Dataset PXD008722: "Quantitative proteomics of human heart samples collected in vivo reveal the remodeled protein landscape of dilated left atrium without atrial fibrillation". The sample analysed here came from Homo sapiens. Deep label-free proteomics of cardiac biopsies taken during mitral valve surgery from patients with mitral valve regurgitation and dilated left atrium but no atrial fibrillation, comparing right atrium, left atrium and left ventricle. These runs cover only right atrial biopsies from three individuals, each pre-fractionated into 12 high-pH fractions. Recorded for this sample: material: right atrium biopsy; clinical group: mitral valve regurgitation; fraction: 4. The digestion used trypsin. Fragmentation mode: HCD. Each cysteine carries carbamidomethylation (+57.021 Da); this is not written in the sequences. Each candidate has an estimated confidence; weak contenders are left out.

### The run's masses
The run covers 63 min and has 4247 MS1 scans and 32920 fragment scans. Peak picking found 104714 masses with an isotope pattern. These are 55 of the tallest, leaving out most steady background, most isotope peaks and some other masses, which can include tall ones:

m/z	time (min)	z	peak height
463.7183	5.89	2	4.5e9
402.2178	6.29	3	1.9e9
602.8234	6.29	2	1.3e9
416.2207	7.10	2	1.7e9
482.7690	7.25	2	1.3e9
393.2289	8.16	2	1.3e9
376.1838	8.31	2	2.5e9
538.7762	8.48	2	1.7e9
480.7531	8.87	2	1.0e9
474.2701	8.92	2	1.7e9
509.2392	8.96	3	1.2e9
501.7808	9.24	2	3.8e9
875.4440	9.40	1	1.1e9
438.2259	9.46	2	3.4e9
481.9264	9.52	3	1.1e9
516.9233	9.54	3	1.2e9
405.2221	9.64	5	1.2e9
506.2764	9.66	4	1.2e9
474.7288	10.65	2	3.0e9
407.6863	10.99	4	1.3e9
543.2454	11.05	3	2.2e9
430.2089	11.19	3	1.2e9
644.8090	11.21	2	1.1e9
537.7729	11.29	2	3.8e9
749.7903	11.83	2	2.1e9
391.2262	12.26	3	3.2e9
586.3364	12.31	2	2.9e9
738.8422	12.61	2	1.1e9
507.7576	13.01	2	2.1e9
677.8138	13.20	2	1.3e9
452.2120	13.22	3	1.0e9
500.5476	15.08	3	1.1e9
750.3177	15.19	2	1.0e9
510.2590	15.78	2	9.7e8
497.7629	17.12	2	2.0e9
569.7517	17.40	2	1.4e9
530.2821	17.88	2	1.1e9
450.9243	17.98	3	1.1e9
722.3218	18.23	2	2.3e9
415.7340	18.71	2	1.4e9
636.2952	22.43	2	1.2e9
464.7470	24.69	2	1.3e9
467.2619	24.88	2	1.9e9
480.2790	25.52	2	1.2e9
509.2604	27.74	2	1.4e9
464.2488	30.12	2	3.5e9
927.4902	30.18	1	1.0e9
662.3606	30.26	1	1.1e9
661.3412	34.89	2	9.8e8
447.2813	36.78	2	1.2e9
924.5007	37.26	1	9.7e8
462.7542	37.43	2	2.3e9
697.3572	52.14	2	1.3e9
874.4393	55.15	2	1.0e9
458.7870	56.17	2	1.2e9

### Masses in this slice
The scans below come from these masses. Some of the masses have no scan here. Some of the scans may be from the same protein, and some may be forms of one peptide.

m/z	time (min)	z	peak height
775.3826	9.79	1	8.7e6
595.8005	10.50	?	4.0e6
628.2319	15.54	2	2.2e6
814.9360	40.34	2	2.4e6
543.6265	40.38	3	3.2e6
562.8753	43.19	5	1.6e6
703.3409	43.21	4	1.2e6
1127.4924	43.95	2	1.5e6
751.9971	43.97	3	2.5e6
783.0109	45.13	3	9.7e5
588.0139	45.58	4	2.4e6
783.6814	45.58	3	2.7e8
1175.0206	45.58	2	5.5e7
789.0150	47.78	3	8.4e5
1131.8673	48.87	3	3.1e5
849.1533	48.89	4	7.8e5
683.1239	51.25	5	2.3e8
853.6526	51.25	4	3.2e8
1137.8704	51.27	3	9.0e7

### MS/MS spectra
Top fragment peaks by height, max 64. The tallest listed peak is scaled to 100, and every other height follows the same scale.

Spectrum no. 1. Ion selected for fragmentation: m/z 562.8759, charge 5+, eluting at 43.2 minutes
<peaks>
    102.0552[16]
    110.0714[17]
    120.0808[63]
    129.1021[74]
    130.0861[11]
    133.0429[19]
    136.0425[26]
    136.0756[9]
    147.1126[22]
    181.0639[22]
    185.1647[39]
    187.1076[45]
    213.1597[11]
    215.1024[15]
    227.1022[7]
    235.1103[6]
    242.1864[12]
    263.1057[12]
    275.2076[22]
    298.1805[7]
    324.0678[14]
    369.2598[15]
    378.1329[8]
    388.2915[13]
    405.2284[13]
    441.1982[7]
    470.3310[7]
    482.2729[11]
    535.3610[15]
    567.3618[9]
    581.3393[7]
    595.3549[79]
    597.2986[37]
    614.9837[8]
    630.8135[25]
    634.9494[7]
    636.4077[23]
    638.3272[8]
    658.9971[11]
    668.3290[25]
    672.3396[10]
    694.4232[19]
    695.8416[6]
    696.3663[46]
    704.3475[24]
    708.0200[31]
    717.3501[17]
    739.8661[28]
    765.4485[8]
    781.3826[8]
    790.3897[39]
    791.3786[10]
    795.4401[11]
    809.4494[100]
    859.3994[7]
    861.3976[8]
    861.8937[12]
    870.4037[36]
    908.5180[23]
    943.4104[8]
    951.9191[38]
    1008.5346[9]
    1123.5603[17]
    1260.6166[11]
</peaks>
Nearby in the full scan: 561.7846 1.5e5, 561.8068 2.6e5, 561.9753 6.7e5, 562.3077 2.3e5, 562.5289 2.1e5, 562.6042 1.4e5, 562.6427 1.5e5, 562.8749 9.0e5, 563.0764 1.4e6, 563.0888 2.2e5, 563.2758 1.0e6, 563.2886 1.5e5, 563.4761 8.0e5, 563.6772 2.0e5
Potential peptides:
1. LVRPEVDVM[+31.9898]CTAFHDNEETFLKK (probable)
Fragment ions:
<peaks>
    102.0552[16] = imm(E)
    110.0714[17] = imm(H)
    120.0808[63] = imm(F)
    129.1021[74] = y1-H2O
    130.0861[11] = y1-NH3
    133.0429[19] = imm(C(cam))
    136.0425[26] = unassigned
    136.0756[9] = unassigned
    147.1126[22] = y1
    181.0639[22] = unassigned
    185.1647[39] = a2
    187.1076[45] = VD-CO internal
    213.1597[11] = b2
    215.1024[15] = VD internal
    227.1022[7] = PE internal
    235.1103[6] = VM[+31.9898]-CO internal
    242.1864[12] = LK internal
    263.1057[12] = VM[+31.9898] internal
    275.2076[22] = y2
    298.1805[7] = b5 2+
    324.0678[14] = M[+31.9898]C internal
    369.2598[15] = b3
    378.1329[8] = DVM[+31.9898] internal
    388.2915[13] = y3
    405.2284[13] = b7 2+
    441.1982[7] = PEVD internal
    470.3310[7] = unassigned
    482.2729[11] = VRPE internal
    535.3610[15] = y4
    567.3618[9] = a5
    581.3393[7] = unassigned
    595.3549[79] = b5
    597.2986[37] = unassigned
    614.9837[8] = unassigned
    630.8135[25] = y10 2+
    634.9494[7] = y15 3+
    636.4077[23] = y5
    638.3272[8] = unassigned
    658.9971[11] = unassigned
    668.3290[25] = unassigned
    672.3396[10] = unassigned
    694.4232[19] = b6
    695.8416[6] = unassigned
    696.3663[46] = unassigned
    704.3475[24] = y11 2+
    708.0200[31] = unassigned
    717.3501[17] = unassigned
    739.8661[28] = y12 2+
    765.4485[8] = y6
    781.3826[8] = y13-H2O 2+
    790.3897[39] = y13 2+
    791.3786[10] = unassigned
    795.4401[11] = unassigned
    809.4494[100] = b7
    859.3994[7] = unassigned
    861.3976[8] = y14-H2O 2+
    861.8937[12] = y14-NH3 2+
    870.4037[36] = y14 2+
    908.5180[23] = b8
    943.4104[8] = y15-NH3 2+
    951.9191[38] = y15 2+
    1008.5346[9] = y8
    1123.5603[17] = y9
    1260.6166[11] = y10
</peaks>

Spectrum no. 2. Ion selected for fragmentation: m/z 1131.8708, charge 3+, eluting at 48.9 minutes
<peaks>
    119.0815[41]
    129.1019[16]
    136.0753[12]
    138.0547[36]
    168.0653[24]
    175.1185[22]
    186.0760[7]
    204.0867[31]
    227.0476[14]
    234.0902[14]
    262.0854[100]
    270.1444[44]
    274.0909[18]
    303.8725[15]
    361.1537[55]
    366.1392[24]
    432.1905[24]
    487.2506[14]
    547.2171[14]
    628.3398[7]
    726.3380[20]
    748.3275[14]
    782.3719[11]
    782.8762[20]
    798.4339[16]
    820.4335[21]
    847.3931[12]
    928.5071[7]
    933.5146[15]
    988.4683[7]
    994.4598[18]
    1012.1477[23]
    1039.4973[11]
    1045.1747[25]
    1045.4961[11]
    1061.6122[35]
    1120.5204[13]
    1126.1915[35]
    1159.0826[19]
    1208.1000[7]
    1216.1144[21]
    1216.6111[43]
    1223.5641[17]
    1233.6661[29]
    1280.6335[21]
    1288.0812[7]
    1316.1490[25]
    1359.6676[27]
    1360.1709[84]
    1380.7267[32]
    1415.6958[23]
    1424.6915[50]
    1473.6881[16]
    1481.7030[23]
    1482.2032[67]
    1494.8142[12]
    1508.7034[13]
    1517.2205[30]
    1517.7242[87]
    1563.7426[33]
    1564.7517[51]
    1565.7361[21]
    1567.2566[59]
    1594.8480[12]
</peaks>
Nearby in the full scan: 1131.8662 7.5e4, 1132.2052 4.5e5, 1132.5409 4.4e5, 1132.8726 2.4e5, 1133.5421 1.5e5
Potential peptides:
1. TCVADESAENCD[-18.0106]KSLHTLFGDKLCTVATLR (likely)
2. TCVADESAENCDKS[-18.0106]LHTLFGDKLCTVATLR (unlikely)
Fragment ions (top candidate):
<peaks>
    119.0815[41] = unassigned
    129.1019[16] = unassigned
    136.0753[12] = unassigned
    138.0547[36] = unassigned
    168.0653[24] = unassigned
    175.1185[22] = y1
    186.0760[7] = unassigned
    204.0867[31] = unassigned
    227.0476[14] = unassigned
    234.0902[14] = a2
    262.0854[100] = b2
    270.1444[44] = unassigned
    274.0909[18] = unassigned
    303.8725[15] = unassigned
    361.1537[55] = b3
    366.1392[24] = unassigned
    432.1905[24] = b4
    487.2506[14] = unassigned
    547.2171[14] = b5
    628.3398[7] = unassigned
    726.3380[20] = unassigned
    748.3275[14] = unassigned
    782.3719[11] = unassigned
    782.8762[20] = unassigned
    798.4339[16] = unassigned
    820.4335[21] = y7
    847.3931[12] = unassigned
    928.5071[7] = unassigned
    933.5146[15] = y8
    988.4683[7] = unassigned
    994.4598[18] = unassigned
    1012.1477[23] = unassigned
    1039.4973[11] = unassigned
    1045.1747[25] = unassigned
    1045.4961[11] = unassigned
    1061.6122[35] = y9
    1120.5204[13] = unassigned
    1126.1915[35] = p-NH3 3+
    1159.0826[19] = y20 2+
    1208.1000[7] = unassigned
    1216.1144[21] = y21 2+
    1216.6111[43] = y21 2+ isotope
    1223.5641[17] = unassigned
    1233.6661[29] = y11
    1280.6335[21] = y22 2+
    1288.0812[7] = unassigned
    1316.1490[25] = y23 2+
    1359.6676[27] = y24 2+
    1360.1709[84] = y24 2+ isotope
    1380.7267[32] = y12
    1415.6958[23] = unassigned
    1424.6915[50] = unassigned
    1473.6881[16] = unassigned
    1481.7030[23] = y26 2+
    1482.2032[67] = y26 2+ isotope
    1494.8142[12] = unassigned
    1508.7034[13] = y27-NH3 2+
    1517.2205[30] = y27 2+
    1517.7242[87] = y27 2+ isotope
    1563.7426[33] = unassigned
    1564.7517[51] = unassigned
    1565.7361[21] = unassigned
    1567.2566[59] = unassigned
    1594.8480[12] = y14
</peaks>

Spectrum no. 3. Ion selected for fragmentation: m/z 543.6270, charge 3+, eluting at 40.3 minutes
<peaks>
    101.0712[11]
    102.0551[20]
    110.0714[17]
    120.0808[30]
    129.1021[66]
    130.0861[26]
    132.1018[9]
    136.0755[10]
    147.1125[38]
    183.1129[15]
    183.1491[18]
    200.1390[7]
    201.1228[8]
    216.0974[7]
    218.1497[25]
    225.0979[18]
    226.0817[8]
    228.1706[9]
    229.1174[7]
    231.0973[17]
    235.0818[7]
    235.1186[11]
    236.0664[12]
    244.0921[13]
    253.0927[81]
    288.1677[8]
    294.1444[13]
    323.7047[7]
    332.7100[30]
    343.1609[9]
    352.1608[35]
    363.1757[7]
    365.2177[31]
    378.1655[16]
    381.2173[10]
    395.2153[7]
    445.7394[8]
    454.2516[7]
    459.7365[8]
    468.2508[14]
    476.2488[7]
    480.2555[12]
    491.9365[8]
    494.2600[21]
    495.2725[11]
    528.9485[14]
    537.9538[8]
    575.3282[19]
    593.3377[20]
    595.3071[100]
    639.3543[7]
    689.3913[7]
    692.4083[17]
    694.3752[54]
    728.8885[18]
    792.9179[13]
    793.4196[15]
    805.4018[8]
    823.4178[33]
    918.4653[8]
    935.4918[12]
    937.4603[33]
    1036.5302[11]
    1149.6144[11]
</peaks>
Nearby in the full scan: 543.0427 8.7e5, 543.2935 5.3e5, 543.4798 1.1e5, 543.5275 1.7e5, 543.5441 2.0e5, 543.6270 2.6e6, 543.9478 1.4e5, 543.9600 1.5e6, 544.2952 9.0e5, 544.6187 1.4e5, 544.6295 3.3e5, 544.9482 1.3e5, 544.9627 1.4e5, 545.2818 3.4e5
Potential peptides:
1. DHVKLVNEVTEFAK (confident)
Fragment ions:
<peaks>
    101.0712[11] = unassigned
    102.0551[20] = imm(E)
    110.0714[17] = imm(H)
    120.0808[30] = imm(F)
    129.1021[66] = y1-H2O
    130.0861[26] = y1-NH3
    132.1018[9] = unassigned
    136.0755[10] = unassigned
    147.1125[38] = y1
    183.1129[15] = y3 2+
    183.1491[18] = unassigned
    200.1390[7] = y2-H2O
    201.1228[8] = y2-NH3
    216.0974[7] = NE-CO internal
    218.1497[25] = y2
    225.0979[18] = a2
    226.0817[8] = NE-H2O internal
    228.1706[9] = VK internal
    229.1174[7] = EV internal
    231.0973[17] = TE internal
    235.0818[7] = b2-H2O
    235.1186[11] = unassigned
    236.0664[12] = unassigned
    244.0921[13] = NE internal
    253.0927[81] = b2
    288.1677[8] = b5-H2O 2+
    294.1444[13] = unassigned
    323.7047[7] = unassigned
    332.7100[30] = unassigned
    343.1609[9] = VNE internal
    352.1608[35] = b3
    363.1757[7] = unassigned
    365.2177[31] = y3
    378.1655[16] = TEF internal
    381.2173[10] = unassigned
    395.2153[7] = b7-NH3 2+
    445.7394[8] = unassigned
    454.2516[7] = unassigned
    459.7365[8] = b8-NH3 2+
    468.2508[14] = b8 2+
    476.2488[7] = y4-H2O
    480.2555[12] = b4
    491.9365[8] = unassigned
    494.2600[21] = y4
    495.2725[11] = unassigned
    528.9485[14] = unassigned
    537.9538[8] = p-NH3 3+
    575.3282[19] = b5-H2O
    593.3377[20] = b5
    595.3071[100] = y5
    639.3543[7] = y11 2+
    689.3913[7] = unassigned
    692.4083[17] = b6
    694.3752[54] = y6
    728.8885[18] = unassigned
    792.9179[13] = unassigned
    793.4196[15] = unassigned
    805.4018[8] = y7-H2O
    823.4178[33] = y7
    918.4653[8] = b8-NH3
    935.4918[12] = b8
    937.4603[33] = y8
    1036.5302[11] = y9
    1149.6144[11] = y10
</peaks>

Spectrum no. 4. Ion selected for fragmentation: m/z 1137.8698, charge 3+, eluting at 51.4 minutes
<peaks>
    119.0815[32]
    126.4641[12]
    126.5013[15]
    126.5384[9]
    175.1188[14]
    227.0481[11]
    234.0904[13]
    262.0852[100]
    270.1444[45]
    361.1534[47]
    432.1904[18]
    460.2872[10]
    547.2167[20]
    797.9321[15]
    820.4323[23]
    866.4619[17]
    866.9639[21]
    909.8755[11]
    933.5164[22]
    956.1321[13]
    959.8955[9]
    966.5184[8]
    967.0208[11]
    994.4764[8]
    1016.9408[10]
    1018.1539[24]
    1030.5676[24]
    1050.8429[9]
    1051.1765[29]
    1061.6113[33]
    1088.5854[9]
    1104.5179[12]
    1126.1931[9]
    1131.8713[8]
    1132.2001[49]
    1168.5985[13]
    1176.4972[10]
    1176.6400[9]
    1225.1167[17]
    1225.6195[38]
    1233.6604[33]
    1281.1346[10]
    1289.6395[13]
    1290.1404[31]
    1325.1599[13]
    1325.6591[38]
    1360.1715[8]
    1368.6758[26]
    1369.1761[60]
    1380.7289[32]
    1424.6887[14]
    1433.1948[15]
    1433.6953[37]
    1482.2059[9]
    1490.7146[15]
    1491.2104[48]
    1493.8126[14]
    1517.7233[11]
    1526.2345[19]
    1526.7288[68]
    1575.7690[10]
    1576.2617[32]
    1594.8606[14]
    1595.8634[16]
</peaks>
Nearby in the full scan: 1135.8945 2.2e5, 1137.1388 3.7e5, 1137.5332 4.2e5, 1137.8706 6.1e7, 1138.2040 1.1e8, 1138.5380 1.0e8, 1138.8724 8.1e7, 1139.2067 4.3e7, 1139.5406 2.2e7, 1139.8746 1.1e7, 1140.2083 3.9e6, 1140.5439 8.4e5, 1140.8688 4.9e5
Potential peptides:
1. TCVADESAENCDKSLHTLFGDKLCTVATLR (confident)
Fragment ions:
<peaks>
    119.0815[32] = unassigned
    126.4641[12] = unassigned
    126.5013[15] = unassigned
    126.5384[9] = unassigned
    175.1188[14] = y1
    227.0481[11] = unassigned
    234.0904[13] = a2
    262.0852[100] = b2
    270.1444[45] = unassigned
    361.1534[47] = b3
    432.1904[18] = b4
    460.2872[10] = y4
    547.2167[20] = b5
    797.9321[15] = y14 2+
    820.4323[23] = y7
    866.4619[17] = y15 2+
    866.9639[21] = y15 2+ isotope
    909.8755[11] = unassigned
    933.5164[22] = y8
    956.1321[13] = unassigned
    959.8955[9] = b17 2+
    966.5184[8] = y17 2+
    967.0208[11] = y17 2+ isotope
    994.4764[8] = unassigned
    1016.9408[10] = unassigned
    1018.1539[24] = unassigned
    1030.5676[24] = y18 2+
    1050.8429[9] = y28 3+
    1051.1765[29] = y28 3+ isotope
    1061.6113[33] = y9
    1088.5854[9] = unassigned
    1104.5179[12] = unassigned
    1126.1931[9] = unassigned
    1131.8713[8] = p-H2O 3+
    1132.2001[49] = p-NH3 3+
    1168.5985[13] = unassigned
    1176.4972[10] = unassigned
    1176.6400[9] = y10
    1225.1167[17] = y21 2+
    1225.6195[38] = y21 2+ isotope
    1233.6604[33] = y11
    1281.1346[10] = y22-NH3 2+
    1289.6395[13] = y22 2+
    1290.1404[31] = y22 2+ isotope
    1325.1599[13] = y23 2+
    1325.6591[38] = y23 2+ isotope
    1360.1715[8] = y24-NH3 2+
    1368.6758[26] = y24 2+
    1369.1761[60] = y24 2+ isotope
    1380.7289[32] = y12
    1424.6887[14] = y25-NH3 2+
    1433.1948[15] = y25 2+
    1433.6953[37] = y25 2+ isotope
    1482.2059[9] = y26-NH3 2+
    1490.7146[15] = y26 2+
    1491.2104[48] = y26 2+ isotope
    1493.8126[14] = y13
    1517.7233[11] = y27-NH3 2+
    1526.2345[19] = y27 2+
    1526.7288[68] = unassigned
    1575.7690[10] = y28 2+
    1576.2617[32] = y28 2+ isotope
    1594.8606[14] = y14
    1595.8634[16] = y14 isotope
</peaks>

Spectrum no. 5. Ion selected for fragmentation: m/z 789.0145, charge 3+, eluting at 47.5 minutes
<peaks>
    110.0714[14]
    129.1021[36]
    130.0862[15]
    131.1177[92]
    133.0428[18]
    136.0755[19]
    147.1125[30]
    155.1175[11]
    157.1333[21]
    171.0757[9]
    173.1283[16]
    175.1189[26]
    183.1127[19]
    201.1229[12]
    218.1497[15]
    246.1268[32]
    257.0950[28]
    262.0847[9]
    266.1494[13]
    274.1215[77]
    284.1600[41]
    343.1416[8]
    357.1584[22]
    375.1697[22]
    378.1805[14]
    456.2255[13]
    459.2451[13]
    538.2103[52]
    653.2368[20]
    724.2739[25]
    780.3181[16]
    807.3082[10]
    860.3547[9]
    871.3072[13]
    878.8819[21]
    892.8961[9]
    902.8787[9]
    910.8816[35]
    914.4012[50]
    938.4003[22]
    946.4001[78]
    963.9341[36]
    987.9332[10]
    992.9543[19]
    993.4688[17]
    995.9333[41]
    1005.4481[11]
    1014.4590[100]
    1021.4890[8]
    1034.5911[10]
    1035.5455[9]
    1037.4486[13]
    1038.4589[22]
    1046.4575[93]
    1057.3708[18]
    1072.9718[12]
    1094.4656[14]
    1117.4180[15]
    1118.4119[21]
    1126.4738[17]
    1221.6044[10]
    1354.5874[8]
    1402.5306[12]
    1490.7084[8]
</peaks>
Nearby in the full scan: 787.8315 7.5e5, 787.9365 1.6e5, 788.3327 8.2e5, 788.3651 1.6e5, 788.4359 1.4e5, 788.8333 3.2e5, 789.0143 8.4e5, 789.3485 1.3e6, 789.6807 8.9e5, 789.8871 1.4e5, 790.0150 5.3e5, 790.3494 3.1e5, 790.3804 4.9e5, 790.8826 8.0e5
Potential peptides:
1. LCTVATLRETYGEM[+15.9949]ADCCAK (confident)
Fragment ions:
<peaks>
    110.0714[14] = unassigned
    129.1021[36] = y1-H2O
    130.0862[15] = y1-NH3
    131.1177[92] = unassigned
    133.0428[18] = imm(C(cam))
    136.0755[19] = imm(Y)
    147.1125[30] = y1
    155.1175[11] = unassigned
    157.1333[21] = unassigned
    171.0757[9] = unassigned
    173.1283[16] = unassigned
    175.1189[26] = unassigned
    183.1127[19] = unassigned
    201.1229[12] = y2-NH3
    218.1497[15] = y2
    246.1268[32] = a2
    257.0950[28] = unassigned
    262.0847[9] = CT internal
    266.1494[13] = unassigned
    274.1215[77] = b2
    284.1600[41] = unassigned
    343.1416[8] = unassigned
    357.1584[22] = b3-H2O
    375.1697[22] = b3
    378.1805[14] = y3
    456.2255[13] = b4-H2O
    459.2451[13] = unassigned
    538.2103[52] = y4
    653.2368[20] = y5
    724.2739[25] = y6
    780.3181[16] = unassigned
    807.3082[10] = y7-CH4SO
    860.3547[9] = y14 2+
    871.3072[13] = y7
    878.8819[21] = y15-CH4SO 2+
    892.8961[9] = unassigned
    902.8787[9] = unassigned
    910.8816[35] = y15 2+
    914.4012[50] = y16-CH4SO 2+
    938.4003[22] = unassigned
    946.4001[78] = y16 2+
    963.9341[36] = y17-CH4SO 2+
    987.9332[10] = unassigned
    992.9543[19] = unassigned
    993.4688[17] = unassigned
    995.9333[41] = y17 2+
    1005.4481[11] = unassigned
    1014.4590[100] = y18-CH4SO 2+
    1021.4890[8] = unassigned
    1034.5911[10] = unassigned
    1035.5455[9] = unassigned
    1037.4486[13] = y18-H2O 2+
    1038.4589[22] = unassigned
    1046.4575[93] = y18 2+
    1057.3708[18] = y9
    1072.9718[12] = unassigned
    1094.4656[14] = unassigned
    1117.4180[15] = unassigned
    1118.4119[21] = unassigned
    1126.4738[17] = y19 2+
    1221.6044[10] = unassigned
    1354.5874[8] = unassigned
    1402.5306[12] = unassigned
    1490.7084[8] = unassigned
</peaks>

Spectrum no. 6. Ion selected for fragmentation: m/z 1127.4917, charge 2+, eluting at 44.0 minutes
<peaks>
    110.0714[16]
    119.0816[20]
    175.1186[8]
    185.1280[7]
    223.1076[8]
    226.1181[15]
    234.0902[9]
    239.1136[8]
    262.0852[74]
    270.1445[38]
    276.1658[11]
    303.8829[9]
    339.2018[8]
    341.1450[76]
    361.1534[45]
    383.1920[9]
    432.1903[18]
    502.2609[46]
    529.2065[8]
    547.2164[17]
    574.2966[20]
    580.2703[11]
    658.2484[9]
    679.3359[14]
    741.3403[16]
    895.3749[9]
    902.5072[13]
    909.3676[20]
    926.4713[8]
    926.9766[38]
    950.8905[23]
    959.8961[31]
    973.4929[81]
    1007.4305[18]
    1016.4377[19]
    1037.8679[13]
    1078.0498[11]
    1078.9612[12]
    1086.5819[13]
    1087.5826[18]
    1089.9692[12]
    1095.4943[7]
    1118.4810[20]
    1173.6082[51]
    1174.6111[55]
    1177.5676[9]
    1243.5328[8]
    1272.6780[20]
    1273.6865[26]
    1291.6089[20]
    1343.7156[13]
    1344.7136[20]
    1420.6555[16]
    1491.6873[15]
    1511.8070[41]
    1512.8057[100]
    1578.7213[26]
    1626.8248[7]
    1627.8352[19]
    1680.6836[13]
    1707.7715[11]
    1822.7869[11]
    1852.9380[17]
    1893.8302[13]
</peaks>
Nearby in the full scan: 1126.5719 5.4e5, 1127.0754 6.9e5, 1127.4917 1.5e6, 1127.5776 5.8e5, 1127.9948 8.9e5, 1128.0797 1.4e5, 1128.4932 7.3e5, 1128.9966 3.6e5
Compared with scan 4, the neutral mass is about 1157.62 Da lighter. The peaks in common include scan 4's b2, b3, b4, b5 and b17 2+. Shifted by that mass: scan 4's y12 to 223.1076 (y2 here).
Potential peptides:
1. TCVADESAENCDKSLHTLFG (confident)
Fragment ions:
<peaks>
    110.0714[16] = imm(H)
    119.0816[20] = unassigned
    175.1186[8] = unassigned
    185.1280[7] = unassigned
    223.1076[8] = y2
    226.1181[15] = unassigned
    234.0902[9] = a2
    239.1136[8] = unassigned
    262.0852[74] = b2
    270.1445[38] = unassigned
    276.1658[11] = unassigned
    303.8829[9] = unassigned
    339.2018[8] = unassigned
    341.1450[76] = unassigned
    361.1534[45] = b3
    383.1920[9] = unassigned
    432.1903[18] = b4
    502.2609[46] = unassigned
    529.2065[8] = b5-H2O
    547.2164[17] = b5
    574.2966[20] = y5
    580.2703[11] = unassigned
    658.2484[9] = b6-H2O
    679.3359[14] = unassigned
    741.3403[16] = unassigned
    895.3749[9] = unassigned
    902.5072[13] = y8
    909.3676[20] = b16 2+
    926.4713[8] = unassigned
    926.9766[38] = unassigned
    950.8905[23] = b17-H2O 2+
    959.8961[31] = b17 2+
    973.4929[81] = unassigned
    1007.4305[18] = b18-H2O 2+
    1016.4377[19] = b18 2+
    1037.8679[13] = unassigned
    1078.0498[11] = unassigned
    1078.9612[12] = unassigned
    1086.5819[13] = unassigned
    1087.5826[18] = unassigned
    1089.9692[12] = b19 2+
    1095.4943[7] = unassigned
    1118.4810[20] = p-H2O 2+
    1173.6082[51] = unassigned
    1174.6111[55] = unassigned
    1177.5676[9] = y10
    1243.5328[8] = unassigned
    1272.6780[20] = unassigned
    1273.6865[26] = unassigned
    1291.6089[20] = y11
    1343.7156[13] = unassigned
    1344.7136[20] = unassigned
    1420.6555[16] = y12
    1491.6873[15] = y13
    1511.8070[41] = unassigned
    1512.8057[100] = unassigned
    1578.7213[26] = y14
    1626.8248[7] = unassigned
    1627.8352[19] = unassigned
    1680.6836[13] = b15
    1707.7715[11] = y15
    1822.7869[11] = y16
    1852.9380[17] = unassigned
    1893.8302[13] = y17
</peaks>

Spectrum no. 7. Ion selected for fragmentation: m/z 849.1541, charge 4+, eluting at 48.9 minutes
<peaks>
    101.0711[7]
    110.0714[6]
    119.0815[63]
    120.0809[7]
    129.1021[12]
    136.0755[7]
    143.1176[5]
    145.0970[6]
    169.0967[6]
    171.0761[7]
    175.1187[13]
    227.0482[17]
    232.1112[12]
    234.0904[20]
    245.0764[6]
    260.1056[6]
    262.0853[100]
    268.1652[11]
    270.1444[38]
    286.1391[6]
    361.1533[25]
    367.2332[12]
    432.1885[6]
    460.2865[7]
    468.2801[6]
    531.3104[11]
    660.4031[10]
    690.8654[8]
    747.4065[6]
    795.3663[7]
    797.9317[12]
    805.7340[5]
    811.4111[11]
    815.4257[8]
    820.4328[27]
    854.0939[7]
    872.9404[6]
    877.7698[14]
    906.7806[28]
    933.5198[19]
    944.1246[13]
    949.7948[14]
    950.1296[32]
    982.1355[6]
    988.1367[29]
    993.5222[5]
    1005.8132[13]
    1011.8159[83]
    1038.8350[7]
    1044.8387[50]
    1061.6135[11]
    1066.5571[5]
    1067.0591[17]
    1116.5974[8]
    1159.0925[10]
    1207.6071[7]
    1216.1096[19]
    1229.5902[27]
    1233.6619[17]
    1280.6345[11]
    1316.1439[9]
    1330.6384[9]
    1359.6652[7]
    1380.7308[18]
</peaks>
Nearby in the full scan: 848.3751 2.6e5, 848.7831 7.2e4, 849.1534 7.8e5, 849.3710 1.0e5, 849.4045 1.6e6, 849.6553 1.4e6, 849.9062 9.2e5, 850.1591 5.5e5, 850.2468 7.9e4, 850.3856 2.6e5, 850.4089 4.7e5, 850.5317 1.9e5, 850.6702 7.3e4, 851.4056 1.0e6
Compared with scan 4, the neutral mass is about 18.00 Da lighter. Recurring here: that scan's y1, y4, y7, y8, y9, y11, y12 and y14 2+. Moved by the same mass, divided by the ion's charge: that scan's y21 2+ to 1216.1096, y22 2+ to 1280.6345, y23 2+ to 1316.1439, y24 2+ to 1359.6652, y28 3+ to 1044.8387.
Potential peptides:
1. TCVADESAENCD[-18.0106]KSLHTLFGDKLCTVATLR (likely)
2. TCVADESAENCDKS[-18.0106]LHTLFGDKLCTVATLR (unlikely)
Fragment ions (top candidate):
<peaks>
    101.0711[7] = unassigned
    110.0714[6] = imm(H)
    119.0815[63] = unassigned
    120.0809[7] = imm(F)
    129.1021[12] = unassigned
    136.0755[7] = unassigned
    143.1176[5] = unassigned
    145.0970[6] = unassigned
    169.0967[6] = unassigned
    171.0761[7] = unassigned
    175.1187[13] = y1
    227.0482[17] = unassigned
    232.1112[12] = CV-CO internal
    234.0904[20] = a2
    245.0764[6] = DE internal
    260.1056[6] = CV internal
    262.0853[100] = b2
    268.1652[11] = unassigned
    270.1444[38] = unassigned
    286.1391[6] = VAD internal
    361.1533[25] = b3
    367.2332[12] = unassigned
    432.1885[6] = b4
    460.2865[7] = y4
    468.2801[6] = unassigned
    531.3104[11] = y9 2+
    660.4031[10] = y6
    690.8654[8] = y12 2+
    747.4065[6] = y13 2+
    795.3663[7] = unassigned
    797.9317[12] = y14 2+
    805.7340[5] = unassigned
    811.4111[11] = unassigned
    815.4257[8] = unassigned
    820.4328[27] = y7
    854.0939[7] = y22 3+
    872.9404[6] = unassigned
    877.7698[14] = y23 3+
    906.7806[28] = y24 3+
    933.5198[19] = y8
    944.1246[13] = unassigned
    949.7948[14] = y25 3+
    950.1296[32] = y25 3+ isotope
    982.1355[6] = unassigned
    988.1367[29] = y26 3+
    993.5222[5] = unassigned
    1005.8132[13] = unassigned
    1011.8159[83] = y27 3+
    1038.8350[7] = unassigned
    1044.8387[50] = y28 3+
    1061.6135[11] = y9
    1066.5571[5] = unassigned
    1067.0591[17] = unassigned
    1116.5974[8] = unassigned
    1159.0925[10] = y20 2+
    1207.6071[7] = y21-NH3 2+
    1216.1096[19] = y21 2+
    1229.5902[27] = unassigned
    1233.6619[17] = y11
    1280.6345[11] = y22 2+
    1316.1439[9] = y23 2+
    1330.6384[9] = unassigned
    1359.6652[7] = y24 2+
    1380.7308[18] = y12
</peaks>

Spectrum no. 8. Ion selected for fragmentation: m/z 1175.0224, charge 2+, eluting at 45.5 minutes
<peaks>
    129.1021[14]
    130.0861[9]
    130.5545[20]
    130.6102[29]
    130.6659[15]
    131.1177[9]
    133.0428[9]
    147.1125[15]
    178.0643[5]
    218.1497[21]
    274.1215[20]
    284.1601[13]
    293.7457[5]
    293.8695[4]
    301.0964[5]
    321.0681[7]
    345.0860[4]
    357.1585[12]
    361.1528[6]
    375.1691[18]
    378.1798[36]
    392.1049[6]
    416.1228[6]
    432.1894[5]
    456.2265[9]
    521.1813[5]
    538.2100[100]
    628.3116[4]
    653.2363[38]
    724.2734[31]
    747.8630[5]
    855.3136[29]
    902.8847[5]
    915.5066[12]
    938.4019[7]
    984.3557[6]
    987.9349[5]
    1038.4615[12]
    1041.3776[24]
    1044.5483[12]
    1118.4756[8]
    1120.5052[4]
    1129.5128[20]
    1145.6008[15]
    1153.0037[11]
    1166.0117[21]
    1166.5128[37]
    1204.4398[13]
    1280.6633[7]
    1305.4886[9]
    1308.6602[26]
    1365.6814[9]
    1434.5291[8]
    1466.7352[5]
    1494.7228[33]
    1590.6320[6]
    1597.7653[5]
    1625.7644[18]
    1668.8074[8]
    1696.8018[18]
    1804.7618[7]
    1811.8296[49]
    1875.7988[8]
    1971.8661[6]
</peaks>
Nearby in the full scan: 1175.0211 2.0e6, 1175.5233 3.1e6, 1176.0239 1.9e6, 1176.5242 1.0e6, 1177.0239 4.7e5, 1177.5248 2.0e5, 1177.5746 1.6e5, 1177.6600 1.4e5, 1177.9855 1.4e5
Against scan 5, the neutral mass is about 15.99 Da lighter. The peaks in common include scan 5's b2, b3, y1, y2, y3, y4, y5 and y6. Moved by the same mass, divided by the ion's charge: that scan's y7 to 855.3136, y9 to 1041.3776, y15 2+ to 902.8847, y16 2+ to 938.4019, y17 2+ to 987.9349.
Potential peptides:
1. LCTVATLRETYGEMADCCAK (confident)
Fragment ions:
<peaks>
    129.1021[14] = y1-H2O
    130.0861[9] = y1-NH3
    130.5545[20] = unassigned
    130.6102[29] = unassigned
    130.6659[15] = unassigned
    131.1177[9] = unassigned
    133.0428[9] = imm(C(cam))
    147.1125[15] = y1
    178.0643[5] = unassigned
    218.1497[21] = y2
    274.1215[20] = b2
    284.1601[13] = unassigned
    293.7457[5] = unassigned
    293.8695[4] = unassigned
    301.0964[5] = unassigned
    321.0681[7] = CC internal
    345.0860[4] = unassigned
    357.1585[12] = b3-H2O
    361.1528[6] = y3-NH3
    375.1691[18] = b3
    378.1798[36] = y3
    392.1049[6] = CCA internal
    416.1228[6] = unassigned
    432.1894[5] = CTVA internal
    456.2265[9] = b4-H2O
    521.1813[5] = y4-NH3
    538.2100[100] = y4
    628.3116[4] = b6-H2O
    653.2363[38] = y5
    724.2734[31] = y6
    747.8630[5] = b13 2+
    855.3136[29] = y7
    902.8847[5] = y15 2+
    915.5066[12] = b8
    938.4019[7] = y16 2+
    984.3557[6] = y8
    987.9349[5] = y17 2+
    1038.4615[12] = y18 2+
    1041.3776[24] = y9
    1044.5483[12] = b9
    1118.4756[8] = y19 2+
    1120.5052[4] = unassigned
    1129.5128[20] = unassigned
    1145.6008[15] = b10
    1153.0037[11] = unassigned
    1166.0117[21] = p-H2O 2+
    1166.5128[37] = p-NH3 2+
    1204.4398[13] = y10
    1280.6633[7] = a11
    1305.4886[9] = y11
    1308.6602[26] = b11
    1365.6814[9] = b12
    1434.5291[8] = y12
    1466.7352[5] = a13
    1494.7228[33] = b13
    1590.6320[6] = y13
    1597.7653[5] = a14
    1625.7644[18] = b14
    1668.8074[8] = a15
    1696.8018[18] = b15
    1804.7618[7] = y15
    1811.8296[49] = b16
    1875.7988[8] = y16
    1971.8661[6] = b17
</peaks>

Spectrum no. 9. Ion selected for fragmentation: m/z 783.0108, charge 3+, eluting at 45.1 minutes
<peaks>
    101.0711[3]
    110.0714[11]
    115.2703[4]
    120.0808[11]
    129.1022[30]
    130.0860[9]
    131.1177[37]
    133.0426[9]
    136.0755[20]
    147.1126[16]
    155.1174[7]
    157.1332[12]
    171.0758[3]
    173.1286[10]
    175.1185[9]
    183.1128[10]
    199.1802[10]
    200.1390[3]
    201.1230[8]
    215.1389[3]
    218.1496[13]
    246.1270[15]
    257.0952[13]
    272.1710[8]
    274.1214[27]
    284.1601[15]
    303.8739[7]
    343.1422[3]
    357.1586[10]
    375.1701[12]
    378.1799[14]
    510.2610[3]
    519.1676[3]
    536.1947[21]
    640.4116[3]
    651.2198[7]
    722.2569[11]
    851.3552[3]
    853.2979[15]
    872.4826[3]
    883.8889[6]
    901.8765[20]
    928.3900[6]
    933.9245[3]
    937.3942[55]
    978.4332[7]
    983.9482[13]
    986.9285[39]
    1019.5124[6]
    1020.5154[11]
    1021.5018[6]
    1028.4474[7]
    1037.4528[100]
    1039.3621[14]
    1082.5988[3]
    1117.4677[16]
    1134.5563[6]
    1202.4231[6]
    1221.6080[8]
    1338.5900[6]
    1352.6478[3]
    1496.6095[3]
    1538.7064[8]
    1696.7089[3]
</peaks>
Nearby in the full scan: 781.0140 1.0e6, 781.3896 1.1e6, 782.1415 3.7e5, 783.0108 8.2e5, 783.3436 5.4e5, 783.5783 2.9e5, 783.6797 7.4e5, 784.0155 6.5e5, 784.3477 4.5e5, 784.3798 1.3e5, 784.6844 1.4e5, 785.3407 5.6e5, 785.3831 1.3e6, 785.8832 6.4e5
Compared with scan 5, this peptide measures about 18.01 Da lighter. The peaks in common include that scan's b2, b3, y1, y2 and y3. Moved by the same mass, divided by the ion's charge: scan 5's y7 to 853.2979, y9 to 1039.3621, y14 2+ to 851.3552, y15 2+ to 901.8765, y16 2+ to 937.3942.
Potential peptides:
1. LCTVATLRETYGEM[+15.9949]AD[-18.0106]CCAK (probable)
Fragment ions:
<peaks>
    101.0711[3] = unassigned
    110.0714[11] = unassigned
    115.2703[4] = unassigned
    120.0808[11] = unassigned
    129.1022[30] = y1-H2O
    130.0860[9] = y1-NH3
    131.1177[37] = unassigned
    133.0426[9] = imm(C(cam))
    136.0755[20] = imm(Y)
    147.1126[16] = y1
    155.1174[7] = unassigned
    157.1332[12] = unassigned
    171.0758[3] = unassigned
    173.1286[10] = unassigned
    175.1185[9] = unassigned
    183.1128[10] = unassigned
    199.1802[10] = unassigned
    200.1390[3] = y2-H2O
    201.1230[8] = y2-NH3
    215.1389[3] = TL internal
    218.1496[13] = y2
    246.1270[15] = a2
    257.0952[13] = unassigned
    272.1710[8] = unassigned
    274.1214[27] = b2
    284.1601[15] = unassigned
    303.8739[7] = unassigned
    343.1422[3] = unassigned
    357.1586[10] = b3-H2O
    375.1701[12] = b3
    378.1799[14] = y3
    510.2610[3] = unassigned
    519.1676[3] = unassigned
    536.1947[21] = unassigned
    640.4116[3] = unassigned
    651.2198[7] = unassigned
    722.2569[11] = unassigned
    851.3552[3] = y14 2+
    853.2979[15] = y7
    872.4826[3] = unassigned
    883.8889[6] = unassigned
    901.8765[20] = y15 2+
    928.3900[6] = y16-H2O 2+
    933.9245[3] = unassigned
    937.3942[55] = y16 2+
    978.4332[7] = unassigned
    983.9482[13] = unassigned
    986.9285[39] = y17 2+
    1019.5124[6] = unassigned
    1020.5154[11] = unassigned
    1021.5018[6] = unassigned
    1028.4474[7] = y18-H2O 2+
    1037.4528[100] = y18 2+
    1039.3621[14] = y9
    1082.5988[3] = unassigned
    1117.4677[16] = y19 2+
    1134.5563[6] = unassigned
    1202.4231[6] = y10
    1221.6080[8] = unassigned
    1338.5900[6] = unassigned
    1352.6478[3] = unassigned
    1496.6095[3] = unassigned
    1538.7064[8] = unassigned
    1696.7089[3] = unassigned
</peaks>

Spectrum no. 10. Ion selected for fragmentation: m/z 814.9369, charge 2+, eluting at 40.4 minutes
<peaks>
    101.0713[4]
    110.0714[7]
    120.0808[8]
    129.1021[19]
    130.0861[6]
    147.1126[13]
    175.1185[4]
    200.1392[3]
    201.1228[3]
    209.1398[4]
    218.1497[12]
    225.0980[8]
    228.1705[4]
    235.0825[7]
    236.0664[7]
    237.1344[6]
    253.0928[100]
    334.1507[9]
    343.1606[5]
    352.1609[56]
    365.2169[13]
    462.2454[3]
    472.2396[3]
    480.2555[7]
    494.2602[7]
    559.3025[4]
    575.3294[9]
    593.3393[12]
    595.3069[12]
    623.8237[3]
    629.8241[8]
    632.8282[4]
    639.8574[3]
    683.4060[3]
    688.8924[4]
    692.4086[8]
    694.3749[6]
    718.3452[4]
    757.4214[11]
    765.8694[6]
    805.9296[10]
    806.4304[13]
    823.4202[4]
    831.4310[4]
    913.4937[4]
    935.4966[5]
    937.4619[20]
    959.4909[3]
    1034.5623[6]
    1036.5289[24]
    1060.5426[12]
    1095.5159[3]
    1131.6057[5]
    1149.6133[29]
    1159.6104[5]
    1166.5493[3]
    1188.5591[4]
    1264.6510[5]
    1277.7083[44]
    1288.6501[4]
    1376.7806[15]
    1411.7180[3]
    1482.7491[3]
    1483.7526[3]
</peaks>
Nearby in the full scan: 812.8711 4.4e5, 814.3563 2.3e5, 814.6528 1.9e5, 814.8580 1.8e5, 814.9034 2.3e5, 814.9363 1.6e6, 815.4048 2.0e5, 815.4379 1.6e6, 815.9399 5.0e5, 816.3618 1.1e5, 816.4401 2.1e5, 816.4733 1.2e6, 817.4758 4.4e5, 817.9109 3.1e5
Same neutral mass as scan 3, at another charge and at about the same time. The peaks in common include that scan's y3, y4, y5, y6, y7, y8, y9 and y10.
Potential peptides:
1. DHVKLVNEVTEFAK (confident)
Fragment ions:
<peaks>
    101.0713[4] = unassigned
    110.0714[7] = imm(H)
    120.0808[8] = imm(F)
    129.1021[19] = y1-H2O
    130.0861[6] = y1-NH3
    147.1126[13] = y1
    175.1185[4] = unassigned
    200.1392[3] = y2-H2O
    201.1228[3] = y2-NH3
    209.1398[4] = HV-CO internal
    218.1497[12] = y2
    225.0980[8] = a2
    228.1705[4] = VK internal
    235.0825[7] = b2-H2O
    236.0664[7] = unassigned
    237.1344[6] = HV internal
    253.0928[100] = b2
    334.1507[9] = b3-H2O
    343.1606[5] = VNE internal
    352.1609[56] = b3
    365.2169[13] = y3
    462.2454[3] = b4-H2O
    472.2396[3] = unassigned
    480.2555[7] = b4
    494.2602[7] = y4
    559.3025[4] = b10-H2O 2+
    575.3294[9] = b5-H2O
    593.3393[12] = b5
    595.3069[12] = y5
    623.8237[3] = b11-H2O 2+
    629.8241[8] = unassigned
    632.8282[4] = b11 2+
    639.8574[3] = unassigned
    683.4060[3] = unassigned
    688.8924[4] = y12 2+
    692.4086[8] = b6
    694.3749[6] = y6
    718.3452[4] = unassigned
    757.4214[11] = y13 2+
    765.8694[6] = unassigned
    805.9296[10] = p-H2O 2+
    806.4304[13] = p-H2O 2+ isotope
    823.4202[4] = y7
    831.4310[4] = unassigned
    913.4937[4] = unassigned
    935.4966[5] = b8
    937.4619[20] = y8
    959.4909[3] = unassigned
    1034.5623[6] = b9
    1036.5289[24] = y9
    1060.5426[12] = unassigned
    1095.5159[3] = unassigned
    1131.6057[5] = y10-H2O
    1149.6133[29] = y10
    1159.6104[5] = unassigned
    1166.5493[3] = unassigned
    1188.5591[4] = unassigned
    1264.6510[5] = b11
    1277.7083[44] = y11
    1288.6501[4] = unassigned
    1376.7806[15] = y12
    1411.7180[3] = b12
    1482.7491[3] = b13
    1483.7526[3] = b13 isotope
</peaks>

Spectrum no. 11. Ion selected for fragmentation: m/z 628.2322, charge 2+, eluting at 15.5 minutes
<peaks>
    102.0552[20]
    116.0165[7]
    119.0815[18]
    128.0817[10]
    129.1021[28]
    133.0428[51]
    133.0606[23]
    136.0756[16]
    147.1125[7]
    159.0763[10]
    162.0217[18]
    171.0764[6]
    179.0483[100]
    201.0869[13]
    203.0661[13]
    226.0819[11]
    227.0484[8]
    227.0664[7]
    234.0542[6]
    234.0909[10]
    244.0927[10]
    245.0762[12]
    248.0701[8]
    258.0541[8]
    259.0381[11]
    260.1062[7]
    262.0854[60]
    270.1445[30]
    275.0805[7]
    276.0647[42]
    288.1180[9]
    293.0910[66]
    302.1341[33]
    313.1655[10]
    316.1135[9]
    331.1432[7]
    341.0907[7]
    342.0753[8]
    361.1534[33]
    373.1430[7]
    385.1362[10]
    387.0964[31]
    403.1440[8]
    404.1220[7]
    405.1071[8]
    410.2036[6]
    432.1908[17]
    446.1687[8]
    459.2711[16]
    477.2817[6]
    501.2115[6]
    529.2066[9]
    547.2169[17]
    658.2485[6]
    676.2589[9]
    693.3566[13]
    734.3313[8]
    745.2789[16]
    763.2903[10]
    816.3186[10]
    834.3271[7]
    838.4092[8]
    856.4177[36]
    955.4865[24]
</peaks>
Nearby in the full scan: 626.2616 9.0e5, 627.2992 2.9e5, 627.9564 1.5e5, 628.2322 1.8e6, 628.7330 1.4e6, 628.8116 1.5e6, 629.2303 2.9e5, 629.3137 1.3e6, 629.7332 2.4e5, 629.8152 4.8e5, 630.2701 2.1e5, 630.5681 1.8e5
Compared with scan 6, the neutral mass is about 998.52 Da lighter. Recurring here: scan 6's b2, b3, b4 and b5. Shifted by that mass: that scan's y10 to 179.0483 (y1 here), y11 to 293.0910 (y2 here).
Potential peptides:
1. TCVADESAENC (confident)
Fragment ions:
<peaks>
    102.0552[20] = imm(E)
    116.0165[7] = unassigned
    119.0815[18] = unassigned
    128.0817[10] = unassigned
    129.1021[28] = unassigned
    133.0428[51] = imm(C(cam))
    133.0606[23] = unassigned
    136.0756[16] = unassigned
    147.1125[7] = unassigned
    159.0763[10] = SA internal
    162.0217[18] = unassigned
    171.0764[6] = unassigned
    179.0483[100] = y1
    201.0869[13] = AE internal
    203.0661[13] = unassigned
    226.0819[11] = EN-H2O internal
    227.0484[8] = unassigned
    227.0664[7] = DE-H2O internal
    234.0542[6] = unassigned
    234.0909[10] = a2
    244.0927[10] = EN internal
    245.0762[12] = DE internal
    248.0701[8] = unassigned
    258.0541[8] = unassigned
    259.0381[11] = unassigned
    260.1062[7] = CV internal
    262.0854[60] = b2
    270.1445[30] = unassigned
    275.0805[7] = y2-H2O
    276.0647[42] = y2-NH3
    288.1180[9] = ESA internal
    293.0910[66] = y2
    302.1341[33] = unassigned
    313.1655[10] = unassigned
    316.1135[9] = ADE internal
    331.1432[7] = CVA internal
    341.0907[7] = unassigned
    342.0753[8] = unassigned
    361.1534[33] = b3
    373.1430[7] = unassigned
    385.1362[10] = unassigned
    387.0964[31] = unassigned
    403.1440[8] = ADES internal
    404.1220[7] = y3-H2O
    405.1071[8] = y3-NH3
    410.2036[6] = unassigned
    432.1908[17] = b4
    446.1687[8] = CVAD internal
    459.2711[16] = unassigned
    477.2817[6] = unassigned
    501.2115[6] = unassigned
    529.2066[9] = b5-H2O
    547.2169[17] = b5
    658.2485[6] = b6-H2O
    676.2589[9] = b6
    693.3566[13] = unassigned
    734.3313[8] = unassigned
    745.2789[16] = b7-H2O
    763.2903[10] = b7
    816.3186[10] = b8-H2O
    834.3271[7] = b8
    838.4092[8] = unassigned
    856.4177[36] = unassigned
    955.4865[24] = unassigned
</peaks>

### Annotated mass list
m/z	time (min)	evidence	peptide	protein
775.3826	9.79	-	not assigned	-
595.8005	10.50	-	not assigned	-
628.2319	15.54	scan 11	TCVADESAENC	ALB
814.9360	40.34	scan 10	DHVKLVNEVTEFAK	ALB
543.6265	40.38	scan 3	DHVKLVNEVTEFAK	ALB
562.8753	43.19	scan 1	LVRPEVDVM[+31.9898]CTAFHDNEETFLKK	ALB
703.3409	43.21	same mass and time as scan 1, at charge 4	LVRPEVDVM[+31.9898]CTAFHDNEETFLKK	ALB
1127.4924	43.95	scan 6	TCVADESAENCDKSLHTLFG	ALB
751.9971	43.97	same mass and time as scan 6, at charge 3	TCVADESAENCDKSLHTLFG	ALB
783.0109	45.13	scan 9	LCTVATLRETYGEM[+15.9949]AD[-18.0106]CCAK	ALB
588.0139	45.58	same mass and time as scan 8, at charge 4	LCTVATLRETYGEMADCCAK	ALB
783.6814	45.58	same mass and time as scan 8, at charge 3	LCTVATLRETYGEMADCCAK	ALB
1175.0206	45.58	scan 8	LCTVATLRETYGEMADCCAK	ALB
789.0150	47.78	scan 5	LCTVATLRETYGEM[+15.9949]ADCCAK	ALB
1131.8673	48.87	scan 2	TCVADESAENCD[-18.0106]KSLHTLFGDKLCTVATLR (uncertain)	ALB, if the peptide is right
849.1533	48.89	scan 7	TCVADESAENCD[-18.0106]KSLHTLFGDKLCTVATLR (site uncertain)	ALB
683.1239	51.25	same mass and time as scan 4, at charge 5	TCVADESAENCDKSLHTLFGDKLCTVATLR	ALB
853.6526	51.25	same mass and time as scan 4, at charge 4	TCVADESAENCDKSLHTLFGDKLCTVATLR	ALB
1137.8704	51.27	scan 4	TCVADESAENCDKSLHTLFGDKLCTVATLR	ALB

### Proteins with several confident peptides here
- Scans 1, 3, 4, 5, 6, 7, 8, 9, 10 and 11: 6 peptides of Albumin (ALB, P02768). These scans cover residues 62-117 and 139-161 of its 609 residues. Scan 2 may belong here too.